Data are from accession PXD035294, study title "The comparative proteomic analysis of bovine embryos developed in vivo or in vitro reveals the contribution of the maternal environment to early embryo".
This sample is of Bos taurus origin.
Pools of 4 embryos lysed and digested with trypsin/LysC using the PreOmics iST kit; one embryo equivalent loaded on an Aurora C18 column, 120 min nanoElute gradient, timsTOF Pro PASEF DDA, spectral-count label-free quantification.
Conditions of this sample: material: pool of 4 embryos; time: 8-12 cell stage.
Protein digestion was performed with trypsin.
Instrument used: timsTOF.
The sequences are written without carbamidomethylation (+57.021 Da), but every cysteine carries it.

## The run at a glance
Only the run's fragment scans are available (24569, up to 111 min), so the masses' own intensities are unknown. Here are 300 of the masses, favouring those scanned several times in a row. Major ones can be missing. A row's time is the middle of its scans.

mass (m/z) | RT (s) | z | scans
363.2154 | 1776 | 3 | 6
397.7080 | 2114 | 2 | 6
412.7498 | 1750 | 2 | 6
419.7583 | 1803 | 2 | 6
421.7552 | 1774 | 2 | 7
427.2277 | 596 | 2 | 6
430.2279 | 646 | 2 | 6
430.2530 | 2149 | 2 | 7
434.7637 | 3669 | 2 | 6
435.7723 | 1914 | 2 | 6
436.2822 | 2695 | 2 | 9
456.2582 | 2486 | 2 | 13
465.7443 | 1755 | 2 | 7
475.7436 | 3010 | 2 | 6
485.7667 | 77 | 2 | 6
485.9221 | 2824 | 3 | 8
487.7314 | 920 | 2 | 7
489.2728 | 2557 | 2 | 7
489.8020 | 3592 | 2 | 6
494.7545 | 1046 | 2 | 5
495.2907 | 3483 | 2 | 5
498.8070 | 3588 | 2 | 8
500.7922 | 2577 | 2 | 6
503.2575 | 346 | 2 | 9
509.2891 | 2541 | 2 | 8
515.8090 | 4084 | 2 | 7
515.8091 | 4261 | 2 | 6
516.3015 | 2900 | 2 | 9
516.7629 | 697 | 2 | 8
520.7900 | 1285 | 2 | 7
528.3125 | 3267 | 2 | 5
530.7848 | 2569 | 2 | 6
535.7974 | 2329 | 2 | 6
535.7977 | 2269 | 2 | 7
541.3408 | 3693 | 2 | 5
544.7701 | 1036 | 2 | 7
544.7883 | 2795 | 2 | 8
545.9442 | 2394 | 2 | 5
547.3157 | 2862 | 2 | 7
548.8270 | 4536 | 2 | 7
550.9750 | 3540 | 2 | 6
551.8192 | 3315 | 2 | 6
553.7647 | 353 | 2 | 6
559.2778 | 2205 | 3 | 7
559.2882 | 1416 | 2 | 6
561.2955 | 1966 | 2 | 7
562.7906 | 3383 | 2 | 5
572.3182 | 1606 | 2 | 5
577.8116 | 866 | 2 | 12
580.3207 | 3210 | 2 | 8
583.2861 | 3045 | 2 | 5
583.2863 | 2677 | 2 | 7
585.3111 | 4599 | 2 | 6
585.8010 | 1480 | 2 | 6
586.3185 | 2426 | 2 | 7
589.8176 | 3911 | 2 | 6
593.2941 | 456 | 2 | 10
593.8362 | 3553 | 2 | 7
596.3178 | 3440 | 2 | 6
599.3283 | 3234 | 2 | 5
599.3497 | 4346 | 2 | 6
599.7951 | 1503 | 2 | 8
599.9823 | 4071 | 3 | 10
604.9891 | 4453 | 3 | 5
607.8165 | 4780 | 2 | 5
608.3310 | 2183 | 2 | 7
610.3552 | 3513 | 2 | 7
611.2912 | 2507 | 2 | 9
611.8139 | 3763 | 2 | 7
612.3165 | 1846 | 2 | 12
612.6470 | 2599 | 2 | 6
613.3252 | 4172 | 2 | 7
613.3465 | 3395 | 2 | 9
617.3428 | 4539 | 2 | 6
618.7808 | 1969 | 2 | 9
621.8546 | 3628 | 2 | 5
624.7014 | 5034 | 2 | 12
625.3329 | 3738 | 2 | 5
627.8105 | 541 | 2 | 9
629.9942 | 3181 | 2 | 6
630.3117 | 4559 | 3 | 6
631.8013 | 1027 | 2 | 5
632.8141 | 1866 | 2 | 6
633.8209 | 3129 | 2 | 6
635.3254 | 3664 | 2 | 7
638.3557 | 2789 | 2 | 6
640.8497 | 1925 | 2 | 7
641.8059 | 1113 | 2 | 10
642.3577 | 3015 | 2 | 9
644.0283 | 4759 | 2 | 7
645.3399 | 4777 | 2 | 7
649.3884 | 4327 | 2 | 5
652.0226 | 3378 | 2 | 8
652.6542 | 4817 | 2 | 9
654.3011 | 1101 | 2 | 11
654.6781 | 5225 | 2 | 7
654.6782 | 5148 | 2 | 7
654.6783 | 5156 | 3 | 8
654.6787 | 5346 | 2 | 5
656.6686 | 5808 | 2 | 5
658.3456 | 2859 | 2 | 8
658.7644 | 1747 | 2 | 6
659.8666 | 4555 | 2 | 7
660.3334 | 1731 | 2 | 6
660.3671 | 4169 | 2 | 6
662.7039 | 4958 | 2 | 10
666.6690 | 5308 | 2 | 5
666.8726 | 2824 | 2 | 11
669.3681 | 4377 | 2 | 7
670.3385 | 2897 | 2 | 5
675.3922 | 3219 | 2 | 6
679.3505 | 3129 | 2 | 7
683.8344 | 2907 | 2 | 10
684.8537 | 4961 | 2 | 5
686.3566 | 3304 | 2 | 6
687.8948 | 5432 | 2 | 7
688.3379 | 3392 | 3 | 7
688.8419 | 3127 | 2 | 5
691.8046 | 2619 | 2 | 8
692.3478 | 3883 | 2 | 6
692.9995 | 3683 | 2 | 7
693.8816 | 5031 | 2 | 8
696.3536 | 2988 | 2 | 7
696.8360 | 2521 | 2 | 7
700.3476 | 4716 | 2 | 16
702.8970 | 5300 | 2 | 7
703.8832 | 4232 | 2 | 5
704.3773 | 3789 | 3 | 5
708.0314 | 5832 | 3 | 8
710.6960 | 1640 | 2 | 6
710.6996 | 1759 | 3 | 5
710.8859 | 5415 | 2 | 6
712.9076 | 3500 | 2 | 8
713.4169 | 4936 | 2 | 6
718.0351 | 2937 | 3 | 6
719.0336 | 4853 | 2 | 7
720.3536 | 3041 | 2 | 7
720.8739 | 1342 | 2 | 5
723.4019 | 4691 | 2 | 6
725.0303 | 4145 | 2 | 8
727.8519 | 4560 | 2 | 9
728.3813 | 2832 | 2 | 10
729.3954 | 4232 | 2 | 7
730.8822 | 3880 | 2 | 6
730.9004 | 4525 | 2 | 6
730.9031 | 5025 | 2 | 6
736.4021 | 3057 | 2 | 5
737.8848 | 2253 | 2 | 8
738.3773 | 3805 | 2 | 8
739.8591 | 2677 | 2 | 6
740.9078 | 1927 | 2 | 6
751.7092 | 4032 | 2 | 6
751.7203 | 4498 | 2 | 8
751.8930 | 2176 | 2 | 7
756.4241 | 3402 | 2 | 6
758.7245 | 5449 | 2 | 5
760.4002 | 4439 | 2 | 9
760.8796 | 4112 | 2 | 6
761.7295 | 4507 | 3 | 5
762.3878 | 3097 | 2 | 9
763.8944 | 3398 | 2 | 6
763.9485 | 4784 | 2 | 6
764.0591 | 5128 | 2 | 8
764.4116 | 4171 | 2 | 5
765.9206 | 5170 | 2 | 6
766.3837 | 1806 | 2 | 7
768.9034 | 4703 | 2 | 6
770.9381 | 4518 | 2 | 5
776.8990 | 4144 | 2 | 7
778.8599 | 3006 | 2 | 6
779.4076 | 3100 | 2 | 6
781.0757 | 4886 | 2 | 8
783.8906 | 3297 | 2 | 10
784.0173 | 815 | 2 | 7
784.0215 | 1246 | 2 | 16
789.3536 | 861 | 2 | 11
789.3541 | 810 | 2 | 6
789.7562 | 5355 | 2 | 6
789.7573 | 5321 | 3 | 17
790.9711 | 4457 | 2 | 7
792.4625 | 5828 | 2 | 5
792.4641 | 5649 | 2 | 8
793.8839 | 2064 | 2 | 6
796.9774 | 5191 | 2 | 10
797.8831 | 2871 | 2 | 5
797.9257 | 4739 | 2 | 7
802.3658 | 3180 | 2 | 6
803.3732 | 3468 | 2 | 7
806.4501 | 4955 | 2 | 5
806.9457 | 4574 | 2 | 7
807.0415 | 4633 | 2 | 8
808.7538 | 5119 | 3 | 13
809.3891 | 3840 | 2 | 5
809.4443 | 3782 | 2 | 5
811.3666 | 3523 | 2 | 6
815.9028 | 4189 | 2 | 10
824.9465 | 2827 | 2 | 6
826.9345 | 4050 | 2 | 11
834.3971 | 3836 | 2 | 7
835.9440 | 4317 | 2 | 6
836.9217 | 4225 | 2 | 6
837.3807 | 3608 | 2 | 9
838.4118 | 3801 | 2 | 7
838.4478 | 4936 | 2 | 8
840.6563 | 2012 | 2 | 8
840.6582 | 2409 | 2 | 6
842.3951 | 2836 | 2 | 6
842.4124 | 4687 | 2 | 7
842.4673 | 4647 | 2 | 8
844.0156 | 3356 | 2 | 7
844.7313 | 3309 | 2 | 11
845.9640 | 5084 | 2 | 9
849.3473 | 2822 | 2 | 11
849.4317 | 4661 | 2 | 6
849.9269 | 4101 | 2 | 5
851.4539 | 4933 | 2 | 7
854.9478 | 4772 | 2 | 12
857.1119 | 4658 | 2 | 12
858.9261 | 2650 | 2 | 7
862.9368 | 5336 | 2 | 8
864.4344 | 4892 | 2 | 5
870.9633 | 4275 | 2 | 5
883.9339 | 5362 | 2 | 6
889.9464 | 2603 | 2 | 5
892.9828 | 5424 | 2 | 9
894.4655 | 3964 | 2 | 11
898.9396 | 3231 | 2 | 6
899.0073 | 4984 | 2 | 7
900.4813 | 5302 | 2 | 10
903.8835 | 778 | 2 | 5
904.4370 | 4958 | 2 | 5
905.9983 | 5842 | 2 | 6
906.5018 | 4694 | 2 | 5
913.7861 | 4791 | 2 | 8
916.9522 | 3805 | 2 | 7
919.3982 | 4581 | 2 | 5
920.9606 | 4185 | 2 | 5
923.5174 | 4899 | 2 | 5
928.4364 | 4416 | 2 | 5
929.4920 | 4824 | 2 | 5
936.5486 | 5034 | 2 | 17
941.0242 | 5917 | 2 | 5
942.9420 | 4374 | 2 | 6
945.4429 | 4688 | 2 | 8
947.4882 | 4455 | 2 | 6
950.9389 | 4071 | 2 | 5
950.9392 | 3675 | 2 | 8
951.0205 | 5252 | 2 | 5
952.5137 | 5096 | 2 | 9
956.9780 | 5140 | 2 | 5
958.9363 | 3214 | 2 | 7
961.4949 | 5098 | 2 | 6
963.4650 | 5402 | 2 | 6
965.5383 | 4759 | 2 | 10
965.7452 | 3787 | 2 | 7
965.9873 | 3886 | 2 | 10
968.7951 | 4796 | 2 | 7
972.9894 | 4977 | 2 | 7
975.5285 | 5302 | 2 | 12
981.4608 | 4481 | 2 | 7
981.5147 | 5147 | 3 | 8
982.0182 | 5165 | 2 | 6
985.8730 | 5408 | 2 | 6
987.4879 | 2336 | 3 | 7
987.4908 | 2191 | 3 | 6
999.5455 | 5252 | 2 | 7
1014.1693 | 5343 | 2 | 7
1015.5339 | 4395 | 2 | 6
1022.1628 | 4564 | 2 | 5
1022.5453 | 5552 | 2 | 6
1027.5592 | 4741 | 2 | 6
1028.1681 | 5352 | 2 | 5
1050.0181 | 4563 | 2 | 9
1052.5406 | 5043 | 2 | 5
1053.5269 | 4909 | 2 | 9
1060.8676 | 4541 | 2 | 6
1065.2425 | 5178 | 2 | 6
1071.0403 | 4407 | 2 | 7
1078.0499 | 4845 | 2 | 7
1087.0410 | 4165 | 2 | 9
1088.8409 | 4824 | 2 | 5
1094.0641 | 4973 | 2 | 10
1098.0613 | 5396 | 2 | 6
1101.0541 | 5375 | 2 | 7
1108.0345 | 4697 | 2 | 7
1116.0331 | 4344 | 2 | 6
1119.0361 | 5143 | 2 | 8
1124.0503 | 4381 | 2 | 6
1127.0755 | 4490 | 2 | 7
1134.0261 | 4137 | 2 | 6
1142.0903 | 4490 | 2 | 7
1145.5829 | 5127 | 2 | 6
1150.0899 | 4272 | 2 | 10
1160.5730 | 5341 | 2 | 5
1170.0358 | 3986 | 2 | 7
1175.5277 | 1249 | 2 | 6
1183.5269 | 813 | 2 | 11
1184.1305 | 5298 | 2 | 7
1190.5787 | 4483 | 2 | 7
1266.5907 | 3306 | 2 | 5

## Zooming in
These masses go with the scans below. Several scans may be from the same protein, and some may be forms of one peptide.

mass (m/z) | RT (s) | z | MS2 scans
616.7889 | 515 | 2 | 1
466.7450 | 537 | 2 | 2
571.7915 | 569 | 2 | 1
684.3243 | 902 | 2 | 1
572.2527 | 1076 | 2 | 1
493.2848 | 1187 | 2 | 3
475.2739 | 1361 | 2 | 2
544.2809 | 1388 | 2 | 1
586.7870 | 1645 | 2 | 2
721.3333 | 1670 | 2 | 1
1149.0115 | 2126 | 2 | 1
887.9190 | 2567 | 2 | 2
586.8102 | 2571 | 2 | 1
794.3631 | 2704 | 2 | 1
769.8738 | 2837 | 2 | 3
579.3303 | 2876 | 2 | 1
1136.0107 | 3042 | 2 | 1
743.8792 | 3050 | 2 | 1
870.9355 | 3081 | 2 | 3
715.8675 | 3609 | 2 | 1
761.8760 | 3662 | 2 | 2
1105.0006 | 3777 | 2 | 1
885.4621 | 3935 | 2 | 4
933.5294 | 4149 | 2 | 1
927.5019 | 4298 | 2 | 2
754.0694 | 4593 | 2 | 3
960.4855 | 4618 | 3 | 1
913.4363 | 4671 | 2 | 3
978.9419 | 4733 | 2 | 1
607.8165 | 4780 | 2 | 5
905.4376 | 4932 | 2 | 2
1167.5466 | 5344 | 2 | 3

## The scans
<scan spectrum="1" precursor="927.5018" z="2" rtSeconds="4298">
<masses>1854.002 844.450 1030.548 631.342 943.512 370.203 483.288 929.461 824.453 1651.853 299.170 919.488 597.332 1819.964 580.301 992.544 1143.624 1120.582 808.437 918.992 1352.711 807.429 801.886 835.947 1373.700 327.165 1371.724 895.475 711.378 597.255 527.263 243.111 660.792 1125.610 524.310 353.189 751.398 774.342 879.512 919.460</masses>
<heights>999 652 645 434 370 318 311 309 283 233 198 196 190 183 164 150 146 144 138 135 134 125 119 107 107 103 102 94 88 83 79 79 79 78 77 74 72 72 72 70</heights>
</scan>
First choice: ALNALNNLSVNVENQIK
Certainty: very high
Source protein: Armadillo repeat containing 10 (ARMC10, A0ABI0NM64)
Assigned peaks: 1854.002 = prec+, 844.450 = y7+, 1030.548 = y9+, 631.342 = y5+, 943.512 = y8+, 370.203 = b4+, 483.288 = b5+, 824.453 = b8+, 1651.853 = y15-H2O+, 299.170 = b3+, 919.488 = prec-NH3++ 13C, 597.332 = b6+, 580.301 = b6-NH3+, 992.544 = b10-H2O+, 1143.624 = y10+, 918.992 = prec-NH3++, 1352.711 = b13+, 807.429 = b8-NH3+, 1371.724 = y12+, 711.378 = b7+, 1125.610 = y10-H2O+

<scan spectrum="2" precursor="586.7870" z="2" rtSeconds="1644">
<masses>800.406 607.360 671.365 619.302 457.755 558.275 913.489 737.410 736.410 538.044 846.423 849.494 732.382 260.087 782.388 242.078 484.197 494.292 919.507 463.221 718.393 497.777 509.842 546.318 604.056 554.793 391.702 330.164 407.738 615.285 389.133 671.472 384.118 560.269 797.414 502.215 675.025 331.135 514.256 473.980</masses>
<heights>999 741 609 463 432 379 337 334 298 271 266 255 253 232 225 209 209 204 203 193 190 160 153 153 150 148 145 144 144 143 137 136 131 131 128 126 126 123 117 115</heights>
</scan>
First choice: DGSLELM[+15.9949]VHR
Certainty: high
Source protein: Lysosomal alpha-mannosidase (MAN2B1, Q29451)
Assigned peaks: 800.406 = y6+, 671.365 = y5+, 558.275 = y4+, 913.489 = y7+, 736.410 = y6-CH4SO+, 849.494 = y7-CH4SO+, 260.087 = b3+, 782.388 = y6-H2O+, 242.078 = b3-H2O+, 484.197 = b5-H2O+, 554.793 = prec-CH4SO++, 391.702 = y6-H2O++, 330.164 = int. SLE, 502.215 = b5+

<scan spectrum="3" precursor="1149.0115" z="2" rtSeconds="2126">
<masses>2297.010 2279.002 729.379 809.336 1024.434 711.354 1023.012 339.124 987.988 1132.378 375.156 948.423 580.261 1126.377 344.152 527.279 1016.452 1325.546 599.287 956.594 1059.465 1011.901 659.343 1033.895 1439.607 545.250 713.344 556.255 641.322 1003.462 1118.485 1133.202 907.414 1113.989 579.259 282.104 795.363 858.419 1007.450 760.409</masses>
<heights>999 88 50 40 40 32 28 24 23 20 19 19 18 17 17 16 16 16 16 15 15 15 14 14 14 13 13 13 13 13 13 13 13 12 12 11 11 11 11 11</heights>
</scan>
First choice: AAGDTTVIENSDVSQETESSEK
Certainty: low
Source protein: Kinectin 1 (KTN1, A0AAA9SFW6), if the peptide is right
Assigned peaks: 2297.010 = prec+, 729.379 = b8+, 809.336 = y7+, 1024.434 = y9+, 711.354 = b8-H2O+, 1325.546 = y12+, 1439.607 = y13+, 579.259 = y5+, 858.419 = b9+

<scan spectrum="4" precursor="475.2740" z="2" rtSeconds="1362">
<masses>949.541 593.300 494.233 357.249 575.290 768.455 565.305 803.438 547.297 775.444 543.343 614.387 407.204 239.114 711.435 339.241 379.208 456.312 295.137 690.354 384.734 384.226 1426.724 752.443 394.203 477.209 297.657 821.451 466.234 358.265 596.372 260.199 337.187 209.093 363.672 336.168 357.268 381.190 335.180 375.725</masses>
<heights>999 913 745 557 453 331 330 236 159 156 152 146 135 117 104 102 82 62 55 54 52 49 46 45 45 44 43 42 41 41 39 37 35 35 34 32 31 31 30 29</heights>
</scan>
First choice: unidentified

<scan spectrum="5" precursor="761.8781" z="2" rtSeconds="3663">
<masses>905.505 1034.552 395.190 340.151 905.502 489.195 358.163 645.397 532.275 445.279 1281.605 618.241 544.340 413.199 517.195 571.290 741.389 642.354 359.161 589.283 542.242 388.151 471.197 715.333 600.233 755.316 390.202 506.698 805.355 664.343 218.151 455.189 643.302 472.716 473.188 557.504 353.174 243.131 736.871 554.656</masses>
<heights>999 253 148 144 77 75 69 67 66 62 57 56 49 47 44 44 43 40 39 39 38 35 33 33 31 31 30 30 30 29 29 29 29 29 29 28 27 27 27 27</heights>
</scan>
First choice: ELDMEPYTVAGVAK
Certainty: very high
Source protein: ubiquitinyl hydrolase 1 (USP9X, G5E630)
Assigned peaks: 905.505 = y9+, 1034.552 = y10+, 340.151 = b3-H2O+, 489.195 = b4+, 358.163 = b3+, 645.397 = y7+, 532.275 = int. PYTVA, 445.279 = y5+, 618.241 = b5+, 544.340 = y6+, 471.197 = b4-H2O+, 600.233 = b5-H2O+, 218.151 = y2+, 243.131 = b2+

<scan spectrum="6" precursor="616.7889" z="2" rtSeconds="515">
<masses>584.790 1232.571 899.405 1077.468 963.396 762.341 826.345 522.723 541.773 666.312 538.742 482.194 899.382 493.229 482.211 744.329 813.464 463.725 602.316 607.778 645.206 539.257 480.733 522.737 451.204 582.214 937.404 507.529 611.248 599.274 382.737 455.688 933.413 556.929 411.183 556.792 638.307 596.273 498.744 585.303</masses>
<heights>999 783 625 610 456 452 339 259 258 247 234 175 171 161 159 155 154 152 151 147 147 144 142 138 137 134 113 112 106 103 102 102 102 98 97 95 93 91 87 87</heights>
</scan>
First choice: GVLHCAM[+15.9949]ETAK
Certainty: very high
Source protein: Mitochondrial dicarboxylate carrier (SLC25A10, A0AAA9TQD3)
Assigned peaks: 584.790 = prec-CH4SO++, 1232.571 = prec+, 899.405 = y8-CH4SO+, 963.396 = y8+, 762.341 = y7-CH4SO+, 826.345 = y7+, 666.312 = y6+, 538.742 = y9++, 482.211 = y8++, 602.316 = y6-CH4SO+, 607.778 = prec-H2O++, 638.307 = b6+

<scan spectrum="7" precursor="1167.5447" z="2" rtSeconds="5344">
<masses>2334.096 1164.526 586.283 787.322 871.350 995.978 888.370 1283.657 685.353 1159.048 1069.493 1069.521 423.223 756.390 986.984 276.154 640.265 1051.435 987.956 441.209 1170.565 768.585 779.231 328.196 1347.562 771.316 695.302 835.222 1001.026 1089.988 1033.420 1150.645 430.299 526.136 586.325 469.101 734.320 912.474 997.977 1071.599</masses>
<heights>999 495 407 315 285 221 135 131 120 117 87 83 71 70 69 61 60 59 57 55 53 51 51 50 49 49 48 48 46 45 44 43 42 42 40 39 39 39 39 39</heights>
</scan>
First choice: DLDPTNMTYITNQAAVYFEK
Certainty: very high
Source protein: Stress-induced-phosphoprotein 1 (STIP1, Q3ZBZ8)
Assigned peaks: 2334.096 = prec+, 1164.526 = b10+, 586.283 = y4+, 787.322 = b7+, 871.350 = b8-NH3+, 995.978 = y17++, 888.370 = b8+, 1283.657 = y11+, 685.353 = y5+, 1159.048 = prec-NH3++, 1069.521 = y9+, 423.223 = y3+, 756.390 = y6+, 986.984 = y17-H2O++, 276.154 = y2+, 1051.435 = b9+, 1170.565 = y10+, 1033.420 = b9-H2O+

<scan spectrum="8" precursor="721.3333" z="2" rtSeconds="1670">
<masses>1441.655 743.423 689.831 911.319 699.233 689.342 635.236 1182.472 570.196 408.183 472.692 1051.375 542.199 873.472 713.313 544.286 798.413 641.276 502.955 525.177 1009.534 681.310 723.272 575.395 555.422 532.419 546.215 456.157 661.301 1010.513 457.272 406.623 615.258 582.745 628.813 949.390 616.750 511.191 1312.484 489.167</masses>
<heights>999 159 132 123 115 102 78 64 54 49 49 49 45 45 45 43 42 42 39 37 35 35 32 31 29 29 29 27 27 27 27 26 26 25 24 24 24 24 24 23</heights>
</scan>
First choice: [+42.0106]-M[+15.9949]ENHEPDGTIIK
Certainty: high
Source protein: Transmembrane protein 126A (TMEM126A, Q32L86)
Assigned peaks: 1441.655 = prec+, 743.423 = y7+, 911.319 = b7+, 699.233 = b5+, 635.236 = b5-CH4SO+, 1182.472 = b10+, 570.196 = b4+, 1051.375 = b9-H2O+, 542.199 = a4+, 1009.534 = y9+, 456.157 = b7++, 582.745 = b10-H2O++

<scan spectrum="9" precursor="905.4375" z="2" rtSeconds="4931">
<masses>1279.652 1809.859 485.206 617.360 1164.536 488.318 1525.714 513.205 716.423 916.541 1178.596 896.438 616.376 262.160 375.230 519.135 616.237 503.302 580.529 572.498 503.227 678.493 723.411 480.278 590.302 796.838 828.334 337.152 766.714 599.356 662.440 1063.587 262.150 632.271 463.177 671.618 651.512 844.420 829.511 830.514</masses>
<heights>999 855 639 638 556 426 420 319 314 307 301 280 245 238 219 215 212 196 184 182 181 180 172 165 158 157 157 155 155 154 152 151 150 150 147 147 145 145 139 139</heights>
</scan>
First choice: EMNGVTDM[+15.9949]SLVELLSR
Certainty: very high
Source protein: NACHT, LRR and PYD domains-containing protein 9 (NLRP9, Q288C4)
Assigned peaks: 1279.652 = y11+, 1809.859 = prec+, 617.360 = y5+, 488.318 = y4+, 513.205 = b5-H2O+, 716.423 = y6+, 916.541 = y8+, 1178.596 = y10+, 896.438 = prec-H2O++, 375.230 = y3+, 599.356 = y5-H2O+, 1063.587 = y9+, 262.150 = y2+, 632.271 = b6+, 829.511 = y7+, 830.514 = y7+ 13C

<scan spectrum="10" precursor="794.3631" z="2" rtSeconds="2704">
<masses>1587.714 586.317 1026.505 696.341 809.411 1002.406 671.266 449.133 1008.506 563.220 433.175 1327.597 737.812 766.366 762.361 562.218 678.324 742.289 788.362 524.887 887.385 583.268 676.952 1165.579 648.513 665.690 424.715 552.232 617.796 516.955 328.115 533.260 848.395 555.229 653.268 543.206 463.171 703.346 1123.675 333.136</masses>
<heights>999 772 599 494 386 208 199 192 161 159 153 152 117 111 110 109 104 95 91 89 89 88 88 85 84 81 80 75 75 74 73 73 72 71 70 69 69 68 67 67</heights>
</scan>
First choice: LM[+15.9949]GDEPDLDPDINK
Certainty: high
Source protein: ubiquitinyl hydrolase 1 (USP9X, G5E630)
Assigned peaks: 1587.714 = prec+, 586.317 = y5+, 1026.505 = y9+, 1002.406 = b9+, 449.133 = int. M[+15.9949]GDE, 1008.506 = y9-H2O+, 433.175 = b4+, 1327.597 = b12+, 737.812 = y13++, 762.361 = prec-CH4SO++, 562.218 = b5+, 887.385 = b8+, 328.115 = int. DPD

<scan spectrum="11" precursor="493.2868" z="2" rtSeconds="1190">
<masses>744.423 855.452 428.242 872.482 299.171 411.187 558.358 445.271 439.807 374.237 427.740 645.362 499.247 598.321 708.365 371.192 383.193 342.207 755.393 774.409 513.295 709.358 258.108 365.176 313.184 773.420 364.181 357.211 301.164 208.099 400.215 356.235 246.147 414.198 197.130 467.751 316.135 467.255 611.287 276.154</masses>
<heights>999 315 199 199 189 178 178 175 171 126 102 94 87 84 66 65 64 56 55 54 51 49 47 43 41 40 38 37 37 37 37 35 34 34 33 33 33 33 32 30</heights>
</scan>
First choice: LQGEIAQVK
Certainty: very high
Source protein: Keratin 2 (KRT2, G3MZ71) (or a close relative)
Assigned peaks: 744.423 = y7+, 855.452 = y8-NH3+, 428.242 = y4-NH3+, 872.482 = y8+, 299.171 = b3+, 411.187 = b4-NH3+, 558.358 = y5+, 445.271 = y4+, 374.237 = y3+, 427.740 = y8-H2O++, 371.192 = int. GEIA, 313.184 = int. IAQ, 357.211 = y3-NH3+

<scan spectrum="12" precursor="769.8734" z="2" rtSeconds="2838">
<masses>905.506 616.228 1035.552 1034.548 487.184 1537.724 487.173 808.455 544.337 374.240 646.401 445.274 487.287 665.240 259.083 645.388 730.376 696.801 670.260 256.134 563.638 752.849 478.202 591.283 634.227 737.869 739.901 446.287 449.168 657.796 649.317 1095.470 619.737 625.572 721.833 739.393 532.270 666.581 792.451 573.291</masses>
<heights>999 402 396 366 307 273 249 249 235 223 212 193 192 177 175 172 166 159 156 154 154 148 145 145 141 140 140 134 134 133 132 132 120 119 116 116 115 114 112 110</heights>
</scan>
Relative to scan 5, this peptide measures about 15.99 Da heavier. Shared peaks include that scan's y5+, y6+, y7+, y9+ and y10+. Moved by the same mass: that scan's b5+ to 634.227.
First choice: ELDM[+15.9949]EPYTVAGVAK
Certainty: very high
Source protein: ubiquitinyl hydrolase 1 (USP9X, G5E630)
Assigned peaks: 905.506 = y9+, 616.228 = b5-H2O+, 1035.552 = y10+ 13C, 1034.548 = y10+, 487.184 = b4-H2O+, 808.455 = y8+, 544.337 = y6+, 374.240 = y4+, 445.274 = y5+, 645.388 = y7+, 591.283 = y11++, 634.227 = b5+, 737.869 = prec-CH4SO++, 532.270 = int. PYTVA

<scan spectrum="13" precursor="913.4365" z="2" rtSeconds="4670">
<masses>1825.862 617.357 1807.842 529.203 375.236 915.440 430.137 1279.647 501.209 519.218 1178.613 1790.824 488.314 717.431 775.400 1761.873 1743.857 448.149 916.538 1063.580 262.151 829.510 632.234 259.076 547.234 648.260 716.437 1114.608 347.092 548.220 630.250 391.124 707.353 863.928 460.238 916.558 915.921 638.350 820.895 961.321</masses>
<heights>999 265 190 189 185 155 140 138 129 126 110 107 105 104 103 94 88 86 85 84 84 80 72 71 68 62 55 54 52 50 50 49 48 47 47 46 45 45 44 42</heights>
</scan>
Compared with scan 9, this peptide measures about 16.00 Da heavier. Recurring here: that scan's y4+, y5+, y6+, y7+, y8+, y9+, y10+ and y11+. Shifted by that mass: scan 9's b6+ to 648.260.
First choice: EM[+15.9949]NGVTDM[+15.9949]SLVELLSR
Certainty: very high
Source protein: NACHT, LRR and PYD domains-containing protein 9 (NLRP9, Q288C4)
Assigned peaks: 1825.862 = prec+, 617.357 = y5+, 529.203 = b5-H2O+, 375.236 = y3+, 430.137 = b4-H2O+, 1279.647 = y11+, 1178.613 = y10+, 488.314 = y4+, 775.400 = y14++, 448.149 = b4+, 916.538 = y8+, 1063.580 = y9+, 262.151 = y2+, 829.510 = y7+, 259.076 = b2-H2O+, 648.260 = b6+, 716.437 = y6+, 1114.608 = y10-CH4SO+, 630.250 = b6-H2O+, 391.124 = b3+

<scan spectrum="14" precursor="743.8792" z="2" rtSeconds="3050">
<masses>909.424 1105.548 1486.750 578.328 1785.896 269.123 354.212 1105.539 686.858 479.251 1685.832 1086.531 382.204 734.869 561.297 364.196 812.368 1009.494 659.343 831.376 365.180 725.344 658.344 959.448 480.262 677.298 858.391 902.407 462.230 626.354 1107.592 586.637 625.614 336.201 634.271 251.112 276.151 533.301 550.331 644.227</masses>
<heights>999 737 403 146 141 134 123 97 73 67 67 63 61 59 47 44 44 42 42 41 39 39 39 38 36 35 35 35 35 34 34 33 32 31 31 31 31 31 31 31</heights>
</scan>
First choice: NGPLPVPSEGSGFTK
Certainty: very high
Source protein: Proteasome adapter and scaffold protein ECM29 (ECPAS, A0A3Q1MHX1)
Assigned peaks: 909.424 = y9+, 1105.548 = y11+, 1486.750 = prec+, 578.328 = b6+, 269.123 = b3+, 354.212 = a4+, 686.858 = y14++, 382.204 = b4+, 734.869 = prec-H2O++, 561.297 = b6-NH3+, 364.196 = b4-H2O+, 812.368 = y8+, 365.180 = b4-NH3+, 725.344 = y7+, 658.344 = y13++, 462.230 = b5-NH3+, 251.112 = b3-H2O+, 550.331 = a6+

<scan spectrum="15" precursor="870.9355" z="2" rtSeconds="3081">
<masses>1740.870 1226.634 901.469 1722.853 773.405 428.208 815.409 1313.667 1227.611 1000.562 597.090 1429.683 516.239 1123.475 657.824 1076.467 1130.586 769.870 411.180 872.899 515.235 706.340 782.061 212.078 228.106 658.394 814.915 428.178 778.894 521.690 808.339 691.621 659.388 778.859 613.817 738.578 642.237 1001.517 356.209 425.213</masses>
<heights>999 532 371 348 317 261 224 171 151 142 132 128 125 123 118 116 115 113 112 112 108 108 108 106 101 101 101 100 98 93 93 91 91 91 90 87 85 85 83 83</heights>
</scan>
First choice: LAQDSPEVQDLQLER
Certainty: very high
Source protein: VPS37C subunit of ESCRT-I (VPS37C, A0AAA9SNZ0)
Assigned peaks: 1740.870 = prec+, 1226.634 = y10+, 901.469 = y7+, 773.405 = y6+, 428.208 = b4+, 1313.667 = y11+, 1000.562 = y8+, 769.870 = y13-H2O++, 411.180 = b4-NH3+, 706.340 = y12-NH3++, 658.394 = y5+, 428.178 = int. QDSP, 778.894 = y13++, 613.817 = y10++

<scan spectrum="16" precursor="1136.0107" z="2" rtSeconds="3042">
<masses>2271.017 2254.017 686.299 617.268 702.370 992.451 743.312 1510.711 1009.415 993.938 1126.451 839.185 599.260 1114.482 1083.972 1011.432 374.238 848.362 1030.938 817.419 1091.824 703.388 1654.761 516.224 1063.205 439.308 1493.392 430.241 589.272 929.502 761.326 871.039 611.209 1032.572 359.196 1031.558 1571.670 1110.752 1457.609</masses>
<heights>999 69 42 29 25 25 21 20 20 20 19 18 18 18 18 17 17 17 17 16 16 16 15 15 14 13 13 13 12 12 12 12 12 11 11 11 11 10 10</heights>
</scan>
First choice: SAEDLTSGSYDDTLNAEQVQK
Certainty: very high
Source protein: Armadillo repeat containing 10 (ARMC10, A0ABI0NM64)
Assigned peaks: 2271.017 = prec+, 686.299 = b7-H2O+, 617.268 = b6+, 702.370 = y6+, 992.451 = y18++, 743.312 = b8-H2O+, 1510.711 = y13+, 1126.451 = b11+, 599.260 = b6-H2O+, 1083.972 = y20-NH3++, 1011.432 = b10+, 374.238 = y3+, 848.362 = b9+, 1654.761 = y15+, 516.224 = b5+, 929.502 = y8+, 761.326 = b8+

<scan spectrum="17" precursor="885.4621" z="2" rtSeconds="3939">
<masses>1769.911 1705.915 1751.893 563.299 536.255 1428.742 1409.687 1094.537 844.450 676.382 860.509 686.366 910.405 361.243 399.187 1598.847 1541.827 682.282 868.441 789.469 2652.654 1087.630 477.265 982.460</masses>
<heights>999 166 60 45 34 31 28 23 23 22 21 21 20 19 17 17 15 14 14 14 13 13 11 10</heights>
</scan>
First choice: NGGLGHM[+15.9949]NIALLSDLTK
Certainty: very high
Source protein: Thioredoxin-dependent peroxide reductase, mitochondrial (PRDX3, P35705)
Assigned peaks: 1769.911 = prec+, 563.299 = y5+, 536.255 = b6+, 1428.742 = y13+, 1409.687 = b14+, 1094.537 = b11+, 676.382 = y6+, 860.509 = y8+, 686.366 = y12++, 910.405 = b9+, 361.243 = y3+, 1598.847 = y15+, 1541.827 = y14+, 789.469 = y7+, 1087.630 = y10+

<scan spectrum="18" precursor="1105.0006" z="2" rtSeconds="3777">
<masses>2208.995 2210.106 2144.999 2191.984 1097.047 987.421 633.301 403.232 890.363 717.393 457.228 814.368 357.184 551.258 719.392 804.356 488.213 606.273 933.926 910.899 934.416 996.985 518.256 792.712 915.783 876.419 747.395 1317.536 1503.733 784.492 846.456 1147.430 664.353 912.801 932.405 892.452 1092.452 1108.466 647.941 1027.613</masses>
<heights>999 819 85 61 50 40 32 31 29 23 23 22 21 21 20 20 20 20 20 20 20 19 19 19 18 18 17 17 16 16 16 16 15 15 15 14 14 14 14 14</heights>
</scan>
First choice: FIQENIFGICPHM[+15.9949]TEDNK
Certainty: high
Source protein: Protein disulfide-isomerase A3 (PDIA3, P38657)
Assigned peaks: 2208.995 = prec+, 987.421 = y8+, 890.363 = y7+, 606.273 = y5+, 910.899 = y15++, 518.256 = b4+, 1317.536 = y11+, 1147.430 = y9+, 892.452 = b7+

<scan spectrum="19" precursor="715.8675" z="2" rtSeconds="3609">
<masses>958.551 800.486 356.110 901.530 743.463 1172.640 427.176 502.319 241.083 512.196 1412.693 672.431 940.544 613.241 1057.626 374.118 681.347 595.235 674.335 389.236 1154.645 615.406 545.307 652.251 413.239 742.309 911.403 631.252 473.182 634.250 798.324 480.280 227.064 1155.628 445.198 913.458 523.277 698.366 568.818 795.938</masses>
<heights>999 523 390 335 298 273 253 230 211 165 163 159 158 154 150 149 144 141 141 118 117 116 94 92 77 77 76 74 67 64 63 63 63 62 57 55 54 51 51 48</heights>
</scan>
First choice: EEDVGTGAGLLEIK
Certainty: very high
Source protein: T-complex protein 1 subunit gamma (CCT3, Q3T0K2)
Assigned peaks: 958.551 = y10+, 800.486 = y8+, 356.110 = b3-H2O+, 901.530 = y9+, 743.463 = y7+, 1172.640 = y12+, 502.319 = y4+, 241.083 = b2-H2O+, 512.196 = b5-H2O+, 672.431 = y6+, 940.544 = y10-H2O+, 613.241 = b6-H2O+, 1057.626 = y11+, 374.118 = b3+, 389.236 = y3+, 1154.645 = y12-H2O+, 615.406 = y5+, 413.239 = int. GLLE, 911.403 = b10-H2O+, 631.252 = b6+, 473.182 = b4+, 798.324 = b9-H2O+, 1155.628 = y12-NH3+

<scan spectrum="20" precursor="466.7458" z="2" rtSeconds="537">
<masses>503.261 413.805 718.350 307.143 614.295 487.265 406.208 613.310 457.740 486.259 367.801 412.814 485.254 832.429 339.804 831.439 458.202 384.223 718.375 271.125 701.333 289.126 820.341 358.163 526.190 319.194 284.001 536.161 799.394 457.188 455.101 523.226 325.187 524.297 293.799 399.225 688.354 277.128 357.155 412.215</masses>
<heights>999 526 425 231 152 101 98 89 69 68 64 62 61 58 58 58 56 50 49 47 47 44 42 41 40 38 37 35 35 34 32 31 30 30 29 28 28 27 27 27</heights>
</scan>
First choice: TLSQPVCK
Certainty: very high
Source protein: NACHT, LRR and PYD domains-containing protein 9 (NLRP9, Q288C4)
Assigned peaks: 503.261 = y4+, 718.350 = y6+, 307.143 = y2+, 614.295 = y5-NH3+, 406.208 = y3+, 457.740 = prec-H2O++, 485.254 = y4-H2O+, 831.439 = y7+, 701.333 = y6-NH3+, 325.187 = int. QPV, 357.155 = int. PVC, 412.215 = b4-H2O+

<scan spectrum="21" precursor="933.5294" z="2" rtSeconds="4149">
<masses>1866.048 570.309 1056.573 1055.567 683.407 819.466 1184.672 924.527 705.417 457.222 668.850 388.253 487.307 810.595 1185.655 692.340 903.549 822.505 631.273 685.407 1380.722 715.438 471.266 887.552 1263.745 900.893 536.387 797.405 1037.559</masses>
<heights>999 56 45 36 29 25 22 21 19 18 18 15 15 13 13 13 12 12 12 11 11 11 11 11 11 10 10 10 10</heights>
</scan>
First choice: EVIDLIKPDQVEVIQK
Certainty: high
Source protein: Kinectin 1 (KTN1, A0AAA9SFW6)
Assigned peaks: 1866.048 = prec+, 570.309 = b5+, 1056.573 = y9+ 13C, 1055.567 = y9+, 683.407 = b6+, 819.466 = y14++, 924.527 = prec-H2O++, 705.417 = y12++, 457.222 = b4+, 388.253 = y3+, 715.438 = y6+, 1037.559 = y9-H2O+

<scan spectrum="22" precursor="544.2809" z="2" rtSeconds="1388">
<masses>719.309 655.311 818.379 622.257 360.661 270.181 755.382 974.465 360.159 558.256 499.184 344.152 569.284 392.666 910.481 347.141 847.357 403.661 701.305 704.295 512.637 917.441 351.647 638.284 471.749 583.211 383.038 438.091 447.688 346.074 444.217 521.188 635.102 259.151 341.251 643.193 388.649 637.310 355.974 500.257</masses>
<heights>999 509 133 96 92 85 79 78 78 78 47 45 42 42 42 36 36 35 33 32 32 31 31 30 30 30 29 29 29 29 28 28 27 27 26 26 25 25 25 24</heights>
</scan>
First choice: LGVVPNM[+15.9949]EGR
Certainty: very high
Source protein: NADPH:adrenodoxin oxidoreductase, mitochondrial (FDXR, P08165)
Assigned peaks: 719.309 = y6+, 655.311 = y6-CH4SO+, 818.379 = y7+, 622.257 = y5+, 270.181 = b3+, 974.465 = y9+, 360.159 = y6++, 558.256 = y5-CH4SO+, 344.152 = y3-NH3+, 701.305 = y6-H2O+, 917.441 = y8+, 351.647 = y6-NH3++, 444.217 = y4-CH4SO+

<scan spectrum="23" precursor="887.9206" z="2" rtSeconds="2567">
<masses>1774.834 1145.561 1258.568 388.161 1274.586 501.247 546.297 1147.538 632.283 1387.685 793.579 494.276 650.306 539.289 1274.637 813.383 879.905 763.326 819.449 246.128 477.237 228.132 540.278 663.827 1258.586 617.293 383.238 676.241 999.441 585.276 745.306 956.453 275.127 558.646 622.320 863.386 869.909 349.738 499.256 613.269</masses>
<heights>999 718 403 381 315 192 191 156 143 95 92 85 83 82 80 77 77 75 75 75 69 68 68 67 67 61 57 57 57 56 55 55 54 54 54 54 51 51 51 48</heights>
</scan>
First choice: CINLEPDNATTYVHK
Certainty: high
Source protein: Mitochondrial import receptor subunit TOM70 (TOMM70, Q08E34)
Assigned peaks: 1774.834 = prec+, 1145.561 = y10+, 388.161 = b3+, 1274.586 = y11+, 501.247 = b4+, 546.297 = y4+, 1387.685 = y12+, 819.449 = y7+, 246.128 = a2+, 383.238 = y3+, 613.269 = b5-NH3+

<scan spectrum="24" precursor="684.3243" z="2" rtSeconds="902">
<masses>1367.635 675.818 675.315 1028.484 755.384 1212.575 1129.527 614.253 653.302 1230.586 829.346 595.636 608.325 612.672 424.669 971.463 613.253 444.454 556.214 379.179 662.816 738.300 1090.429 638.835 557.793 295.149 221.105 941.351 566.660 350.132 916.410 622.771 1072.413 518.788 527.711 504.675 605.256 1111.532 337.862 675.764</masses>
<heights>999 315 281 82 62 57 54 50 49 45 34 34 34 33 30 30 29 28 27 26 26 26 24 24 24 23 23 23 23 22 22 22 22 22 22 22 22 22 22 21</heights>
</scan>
First choice: HTTGTDFSSSSIK
Certainty: very high
Source protein: Deubiquitinating protein VCPIP1 (VCPIP1, E1BCH9)
Assigned peaks: 1367.635 = prec+, 675.818 = prec-NH3++, 675.315 = prec-H2O++, 1028.484 = y10+, 755.384 = y7+, 1212.575 = y12-H2O+, 1129.527 = y11+, 1230.586 = y12+, 829.346 = b8-H2O+, 608.325 = y6+, 971.463 = y9+, 613.253 = b6+, 379.179 = b4-H2O+, 1090.429 = b11-H2O+, 221.105 = b2-H2O+, 350.132 = int. DFS, 1111.532 = y11-H2O+

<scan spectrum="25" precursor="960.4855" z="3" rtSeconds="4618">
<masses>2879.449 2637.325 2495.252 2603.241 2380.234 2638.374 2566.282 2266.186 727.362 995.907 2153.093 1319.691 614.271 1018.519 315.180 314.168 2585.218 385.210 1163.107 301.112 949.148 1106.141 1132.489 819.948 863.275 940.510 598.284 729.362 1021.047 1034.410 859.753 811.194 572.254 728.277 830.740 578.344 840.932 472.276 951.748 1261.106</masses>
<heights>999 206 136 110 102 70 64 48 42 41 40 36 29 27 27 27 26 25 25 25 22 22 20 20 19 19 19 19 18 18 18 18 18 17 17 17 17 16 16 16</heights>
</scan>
First choice: LEAADGGLDSAELATELGVEHQTVVGAVK
Certainty: high
Source protein: Phenylalanine--tRNA ligase alpha subunit (FARSA, A7MBD4)
Assigned peaks: 2879.449 = prec+, 2637.325 = y27+, 2495.252 = y25+, 2380.234 = y24+, 2566.282 = y26+, 2266.186 = y22+, 727.362 = b8+, 2153.093 = y21+, 614.271 = b7+, 314.168 = b3+, 385.210 = b4+, 301.112 = int. ADGG, 940.510 = y18++

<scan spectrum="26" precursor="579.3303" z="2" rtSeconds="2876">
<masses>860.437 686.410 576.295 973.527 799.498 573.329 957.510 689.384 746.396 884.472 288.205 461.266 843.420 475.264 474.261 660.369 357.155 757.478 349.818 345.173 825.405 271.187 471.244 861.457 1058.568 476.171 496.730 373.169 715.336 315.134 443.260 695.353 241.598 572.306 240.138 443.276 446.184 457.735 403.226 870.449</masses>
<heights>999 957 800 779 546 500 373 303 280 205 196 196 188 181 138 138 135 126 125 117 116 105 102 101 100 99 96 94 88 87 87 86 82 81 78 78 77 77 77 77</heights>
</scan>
First choice: AILNGIDSINK
Certainty: very high
Source protein: Structural maintenance of chromosomes protein 3 (SMC3, O97594)
Assigned peaks: 860.437 = y8+, 576.295 = y5+, 973.527 = y9+, 689.384 = y6+, 746.396 = y7+, 461.266 = y4+, 843.420 = y8-NH3+, 373.169 = int. GIDS, 443.260 = y4-H2O+
Looks chimeric with: NGGQILVADLR (2+, m/z 578.33): 403.226 = y3+, 474.261 = y4+, 573.329 = y5+, 686.410 = y6+, 799.498 = y7+

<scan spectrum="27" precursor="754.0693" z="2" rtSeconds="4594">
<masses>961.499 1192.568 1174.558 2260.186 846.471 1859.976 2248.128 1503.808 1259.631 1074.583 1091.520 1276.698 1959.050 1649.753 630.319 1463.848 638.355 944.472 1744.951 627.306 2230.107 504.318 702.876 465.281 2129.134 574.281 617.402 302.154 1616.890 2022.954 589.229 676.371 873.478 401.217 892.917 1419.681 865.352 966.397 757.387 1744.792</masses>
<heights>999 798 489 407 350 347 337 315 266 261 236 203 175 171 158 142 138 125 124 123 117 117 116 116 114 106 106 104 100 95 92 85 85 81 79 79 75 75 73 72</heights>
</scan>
First choice: no confident match
A peptide near this m/z would explain some peaks: MGLVDQLVEPLGPGVKPPEER (3+, m/z 754.07): 302.154 = b3+, 627.306 = y5+, 757.387 = b7+, 1503.808 = y14+, 1744.951 = y16+, 1859.976 = y17+, 1959.050 = y18+

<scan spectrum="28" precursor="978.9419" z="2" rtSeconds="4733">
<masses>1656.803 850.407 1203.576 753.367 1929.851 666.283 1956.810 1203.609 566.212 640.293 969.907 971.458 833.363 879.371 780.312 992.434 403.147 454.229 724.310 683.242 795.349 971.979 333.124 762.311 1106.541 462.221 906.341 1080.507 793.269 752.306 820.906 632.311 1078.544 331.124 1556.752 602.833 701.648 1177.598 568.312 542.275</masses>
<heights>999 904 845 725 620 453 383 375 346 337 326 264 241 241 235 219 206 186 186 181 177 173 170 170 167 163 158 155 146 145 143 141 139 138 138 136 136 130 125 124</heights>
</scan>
First choice: DTEGYDVVLDAIDTM[+15.9949]QR
Certainty: high
Source protein: Pleckstrin homology and RhoGEF domain containing G1 (PLEKHG1, A0AAA9SF51)
Assigned peaks: 850.407 = y7+, 666.283 = y5+, 566.212 = b5+, 879.371 = b8+, 780.312 = b7+, 403.147 = b4+, 752.306 = a7+, 1177.598 = y10+
Looks chimeric with: DAIPENLPPLTADFAEDK (2+, m/z 978.48): 462.221 = y4+, 640.293 = b6+, 795.349 = y7+, 1106.541 = y10+

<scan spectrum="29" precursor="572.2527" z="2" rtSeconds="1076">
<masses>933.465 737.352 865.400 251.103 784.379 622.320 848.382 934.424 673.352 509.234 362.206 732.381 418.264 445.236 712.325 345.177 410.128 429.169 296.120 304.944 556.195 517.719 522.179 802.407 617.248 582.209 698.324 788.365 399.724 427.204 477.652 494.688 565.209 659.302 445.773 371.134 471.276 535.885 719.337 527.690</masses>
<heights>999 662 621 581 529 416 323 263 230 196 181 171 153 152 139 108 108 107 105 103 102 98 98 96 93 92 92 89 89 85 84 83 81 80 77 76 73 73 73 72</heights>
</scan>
First choice: DYQDLM[+15.9949]NTK
Certainty: very high
Source protein: Keratin 2 (KRT2, G3MZ71) (or a close relative)
Assigned peaks: 737.352 = y6+, 865.400 = y7+, 251.103 = a2+, 622.320 = y5+, 848.382 = y7-NH3+, 673.352 = y6-CH4SO+, 509.234 = y4+, 362.206 = y3+, 445.236 = y4-CH4SO+, 345.177 = y3-NH3+, 522.179 = b4+, 617.248 = b5-H2O+, 719.337 = y6-H2O+

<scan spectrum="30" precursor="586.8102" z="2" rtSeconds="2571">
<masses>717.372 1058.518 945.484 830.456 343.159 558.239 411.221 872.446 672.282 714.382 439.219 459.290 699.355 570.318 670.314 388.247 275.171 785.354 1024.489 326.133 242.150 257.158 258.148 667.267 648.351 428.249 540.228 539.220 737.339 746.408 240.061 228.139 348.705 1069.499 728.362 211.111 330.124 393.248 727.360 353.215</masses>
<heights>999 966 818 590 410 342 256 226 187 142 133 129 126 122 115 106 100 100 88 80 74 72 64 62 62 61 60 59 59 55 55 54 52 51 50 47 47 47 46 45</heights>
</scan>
First choice: LNDLEEALQK
Certainty: very high
Source protein: Keratin 2 (KRT2, G3MZ71) (or a close relative)
Assigned peaks: 717.372 = y6+, 945.484 = y8+, 830.456 = y7+, 343.159 = b3+, 439.219 = b4-NH3+, 459.290 = y4+, 699.355 = y6-H2O+, 570.318 = y5-H2O+, 275.171 = y2+, 326.133 = b3-NH3+, 242.150 = int. LQ, 257.158 = y2-H2O+, 330.124 = int. EEA

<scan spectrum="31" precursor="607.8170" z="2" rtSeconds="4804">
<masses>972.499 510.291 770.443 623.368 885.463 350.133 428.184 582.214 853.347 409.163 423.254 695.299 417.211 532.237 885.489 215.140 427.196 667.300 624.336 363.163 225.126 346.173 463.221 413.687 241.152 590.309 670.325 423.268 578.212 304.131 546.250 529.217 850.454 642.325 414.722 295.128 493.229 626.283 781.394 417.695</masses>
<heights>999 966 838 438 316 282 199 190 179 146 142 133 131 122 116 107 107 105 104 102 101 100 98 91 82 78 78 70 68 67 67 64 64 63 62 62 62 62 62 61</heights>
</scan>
First choice: ELSDFISYLK
Certainty: very high
Source protein: Protein disulfide-isomerase A3 (PDIA3, P38657)
Assigned peaks: 972.499 = y8+, 510.291 = y4+, 770.443 = y6+, 623.368 = y5+, 885.463 = y7+, 350.133 = int. SDF, 423.254 = y3+, 215.140 = a2+, 225.126 = b2-H2O+

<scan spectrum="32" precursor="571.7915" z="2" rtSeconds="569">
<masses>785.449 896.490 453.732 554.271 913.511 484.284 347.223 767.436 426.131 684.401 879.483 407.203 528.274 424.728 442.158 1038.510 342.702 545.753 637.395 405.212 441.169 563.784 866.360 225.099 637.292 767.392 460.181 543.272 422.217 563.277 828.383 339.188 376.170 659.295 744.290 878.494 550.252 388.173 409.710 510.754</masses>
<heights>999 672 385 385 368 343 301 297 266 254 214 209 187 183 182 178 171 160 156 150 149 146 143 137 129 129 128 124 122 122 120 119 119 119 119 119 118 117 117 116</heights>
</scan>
First choice: DNQTLSHSLK
Certainty: very high
Source protein: Vesicle transport protein USE1 (USE1, F6QDZ3)
Assigned peaks: 785.449 = y7+, 896.490 = y8-NH3+, 913.511 = y8+, 484.284 = y4+, 347.223 = y3+, 767.436 = y7-H2O+, 684.401 = y6+, 442.158 = b4-NH3+, 342.702 = y6++, 441.169 = b4-H2O+, 563.784 = prec-NH3++ 13C, 866.360 = b8-NH3+, 563.277 = prec-NH3++, 659.295 = b6+

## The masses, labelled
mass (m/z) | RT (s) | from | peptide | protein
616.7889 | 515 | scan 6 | GVLHCAM[+15.9949]ETAK | SLC25A10
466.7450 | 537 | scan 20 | TLSQPVCK | NLRP9
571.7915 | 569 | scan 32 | DNQTLSHSLK | USE1
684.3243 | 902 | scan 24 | HTTGTDFSSSSIK | VCPIP1
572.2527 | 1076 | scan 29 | DYQDLM[+15.9949]NTK | KRT2 (or a close relative)
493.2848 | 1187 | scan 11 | LQGEIAQVK | KRT2 (or a close relative)
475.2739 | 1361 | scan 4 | unassigned | -
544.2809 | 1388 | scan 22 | LGVVPNM[+15.9949]EGR | FDXR
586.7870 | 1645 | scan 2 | DGSLELM[+15.9949]VHR | MAN2B1
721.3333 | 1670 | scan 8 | [+42.0106]-M[+15.9949]ENHEPDGTIIK | TMEM126A
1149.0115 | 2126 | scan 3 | AAGDTTVIENSDVSQETESSEK (uncertain) | KTN1, if the peptide is right
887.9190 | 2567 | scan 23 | CINLEPDNATTYVHK | TOMM70
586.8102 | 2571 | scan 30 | LNDLEEALQK | KRT2 (or a close relative)
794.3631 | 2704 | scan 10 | LM[+15.9949]GDEPDLDPDINK | USP9X
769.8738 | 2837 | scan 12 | ELDM[+15.9949]EPYTVAGVAK | USP9X
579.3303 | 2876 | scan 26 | AILNGIDSINK | SMC3
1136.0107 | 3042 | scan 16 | SAEDLTSGSYDDTLNAEQVQK | ARMC10
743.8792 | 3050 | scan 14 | NGPLPVPSEGSGFTK | ECPAS
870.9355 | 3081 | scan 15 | LAQDSPEVQDLQLER | VPS37C
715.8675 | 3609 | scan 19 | EEDVGTGAGLLEIK | CCT3
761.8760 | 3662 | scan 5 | ELDMEPYTVAGVAK | USP9X
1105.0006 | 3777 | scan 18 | FIQENIFGICPHM[+15.9949]TEDNK | PDIA3
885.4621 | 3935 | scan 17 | NGGLGHM[+15.9949]NIALLSDLTK | PRDX3
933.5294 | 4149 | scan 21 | EVIDLIKPDQVEVIQK | KTN1
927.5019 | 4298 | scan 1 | ALNALNNLSVNVENQIK | ARMC10
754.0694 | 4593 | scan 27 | unassigned | -
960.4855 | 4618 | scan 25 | LEAADGGLDSAELATELGVEHQTVVGAVK | FARSA
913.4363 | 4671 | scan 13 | EM[+15.9949]NGVTDM[+15.9949]SLVELLSR | NLRP9
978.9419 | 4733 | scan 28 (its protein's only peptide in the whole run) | DTEGYDVVLDAIDTM[+15.9949]QR | PLEKHG1 (rests on one peptide)
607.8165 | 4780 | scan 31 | ELSDFISYLK | PDIA3
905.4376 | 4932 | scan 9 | EMNGVTDM[+15.9949]SLVELLSR | NLRP9
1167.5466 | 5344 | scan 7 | DLDPTNMTYITNQAAVYFEK | STIP1

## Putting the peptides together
- Scans 1 and 16: 2 peptides of Armadillo repeat containing 10 (ARMC10, A0ABI0NM64). These scans cover residues 45-65 and 123-139 of its 307 residues.
- Scans 5, 10 and 12: 2 peptides of ubiquitinyl hydrolase 1 (USP9X, G5E630). These scans cover residues 709-722 and 1826-1839 of its 2575 residues.
- Scans 9, 13 and 20: 2 peptides of NACHT, LRR and PYD domains-containing protein 9 (NLRP9, Q288C4). These scans cover residues 193-208 and 657-664 of its 996 residues.
- Scans 11, 29 and 30: 3 peptides of Keratin 2 (KRT2, G3MZ71). These scans cover residues 406-414, 442-451 and 462-470 of its 619 residues.
- Scans 18 and 31: 2 peptides of Protein disulfide-isomerase A3 (PDIA3, P38657). These scans cover residues 235-252 and 472-481 of its 505 residues.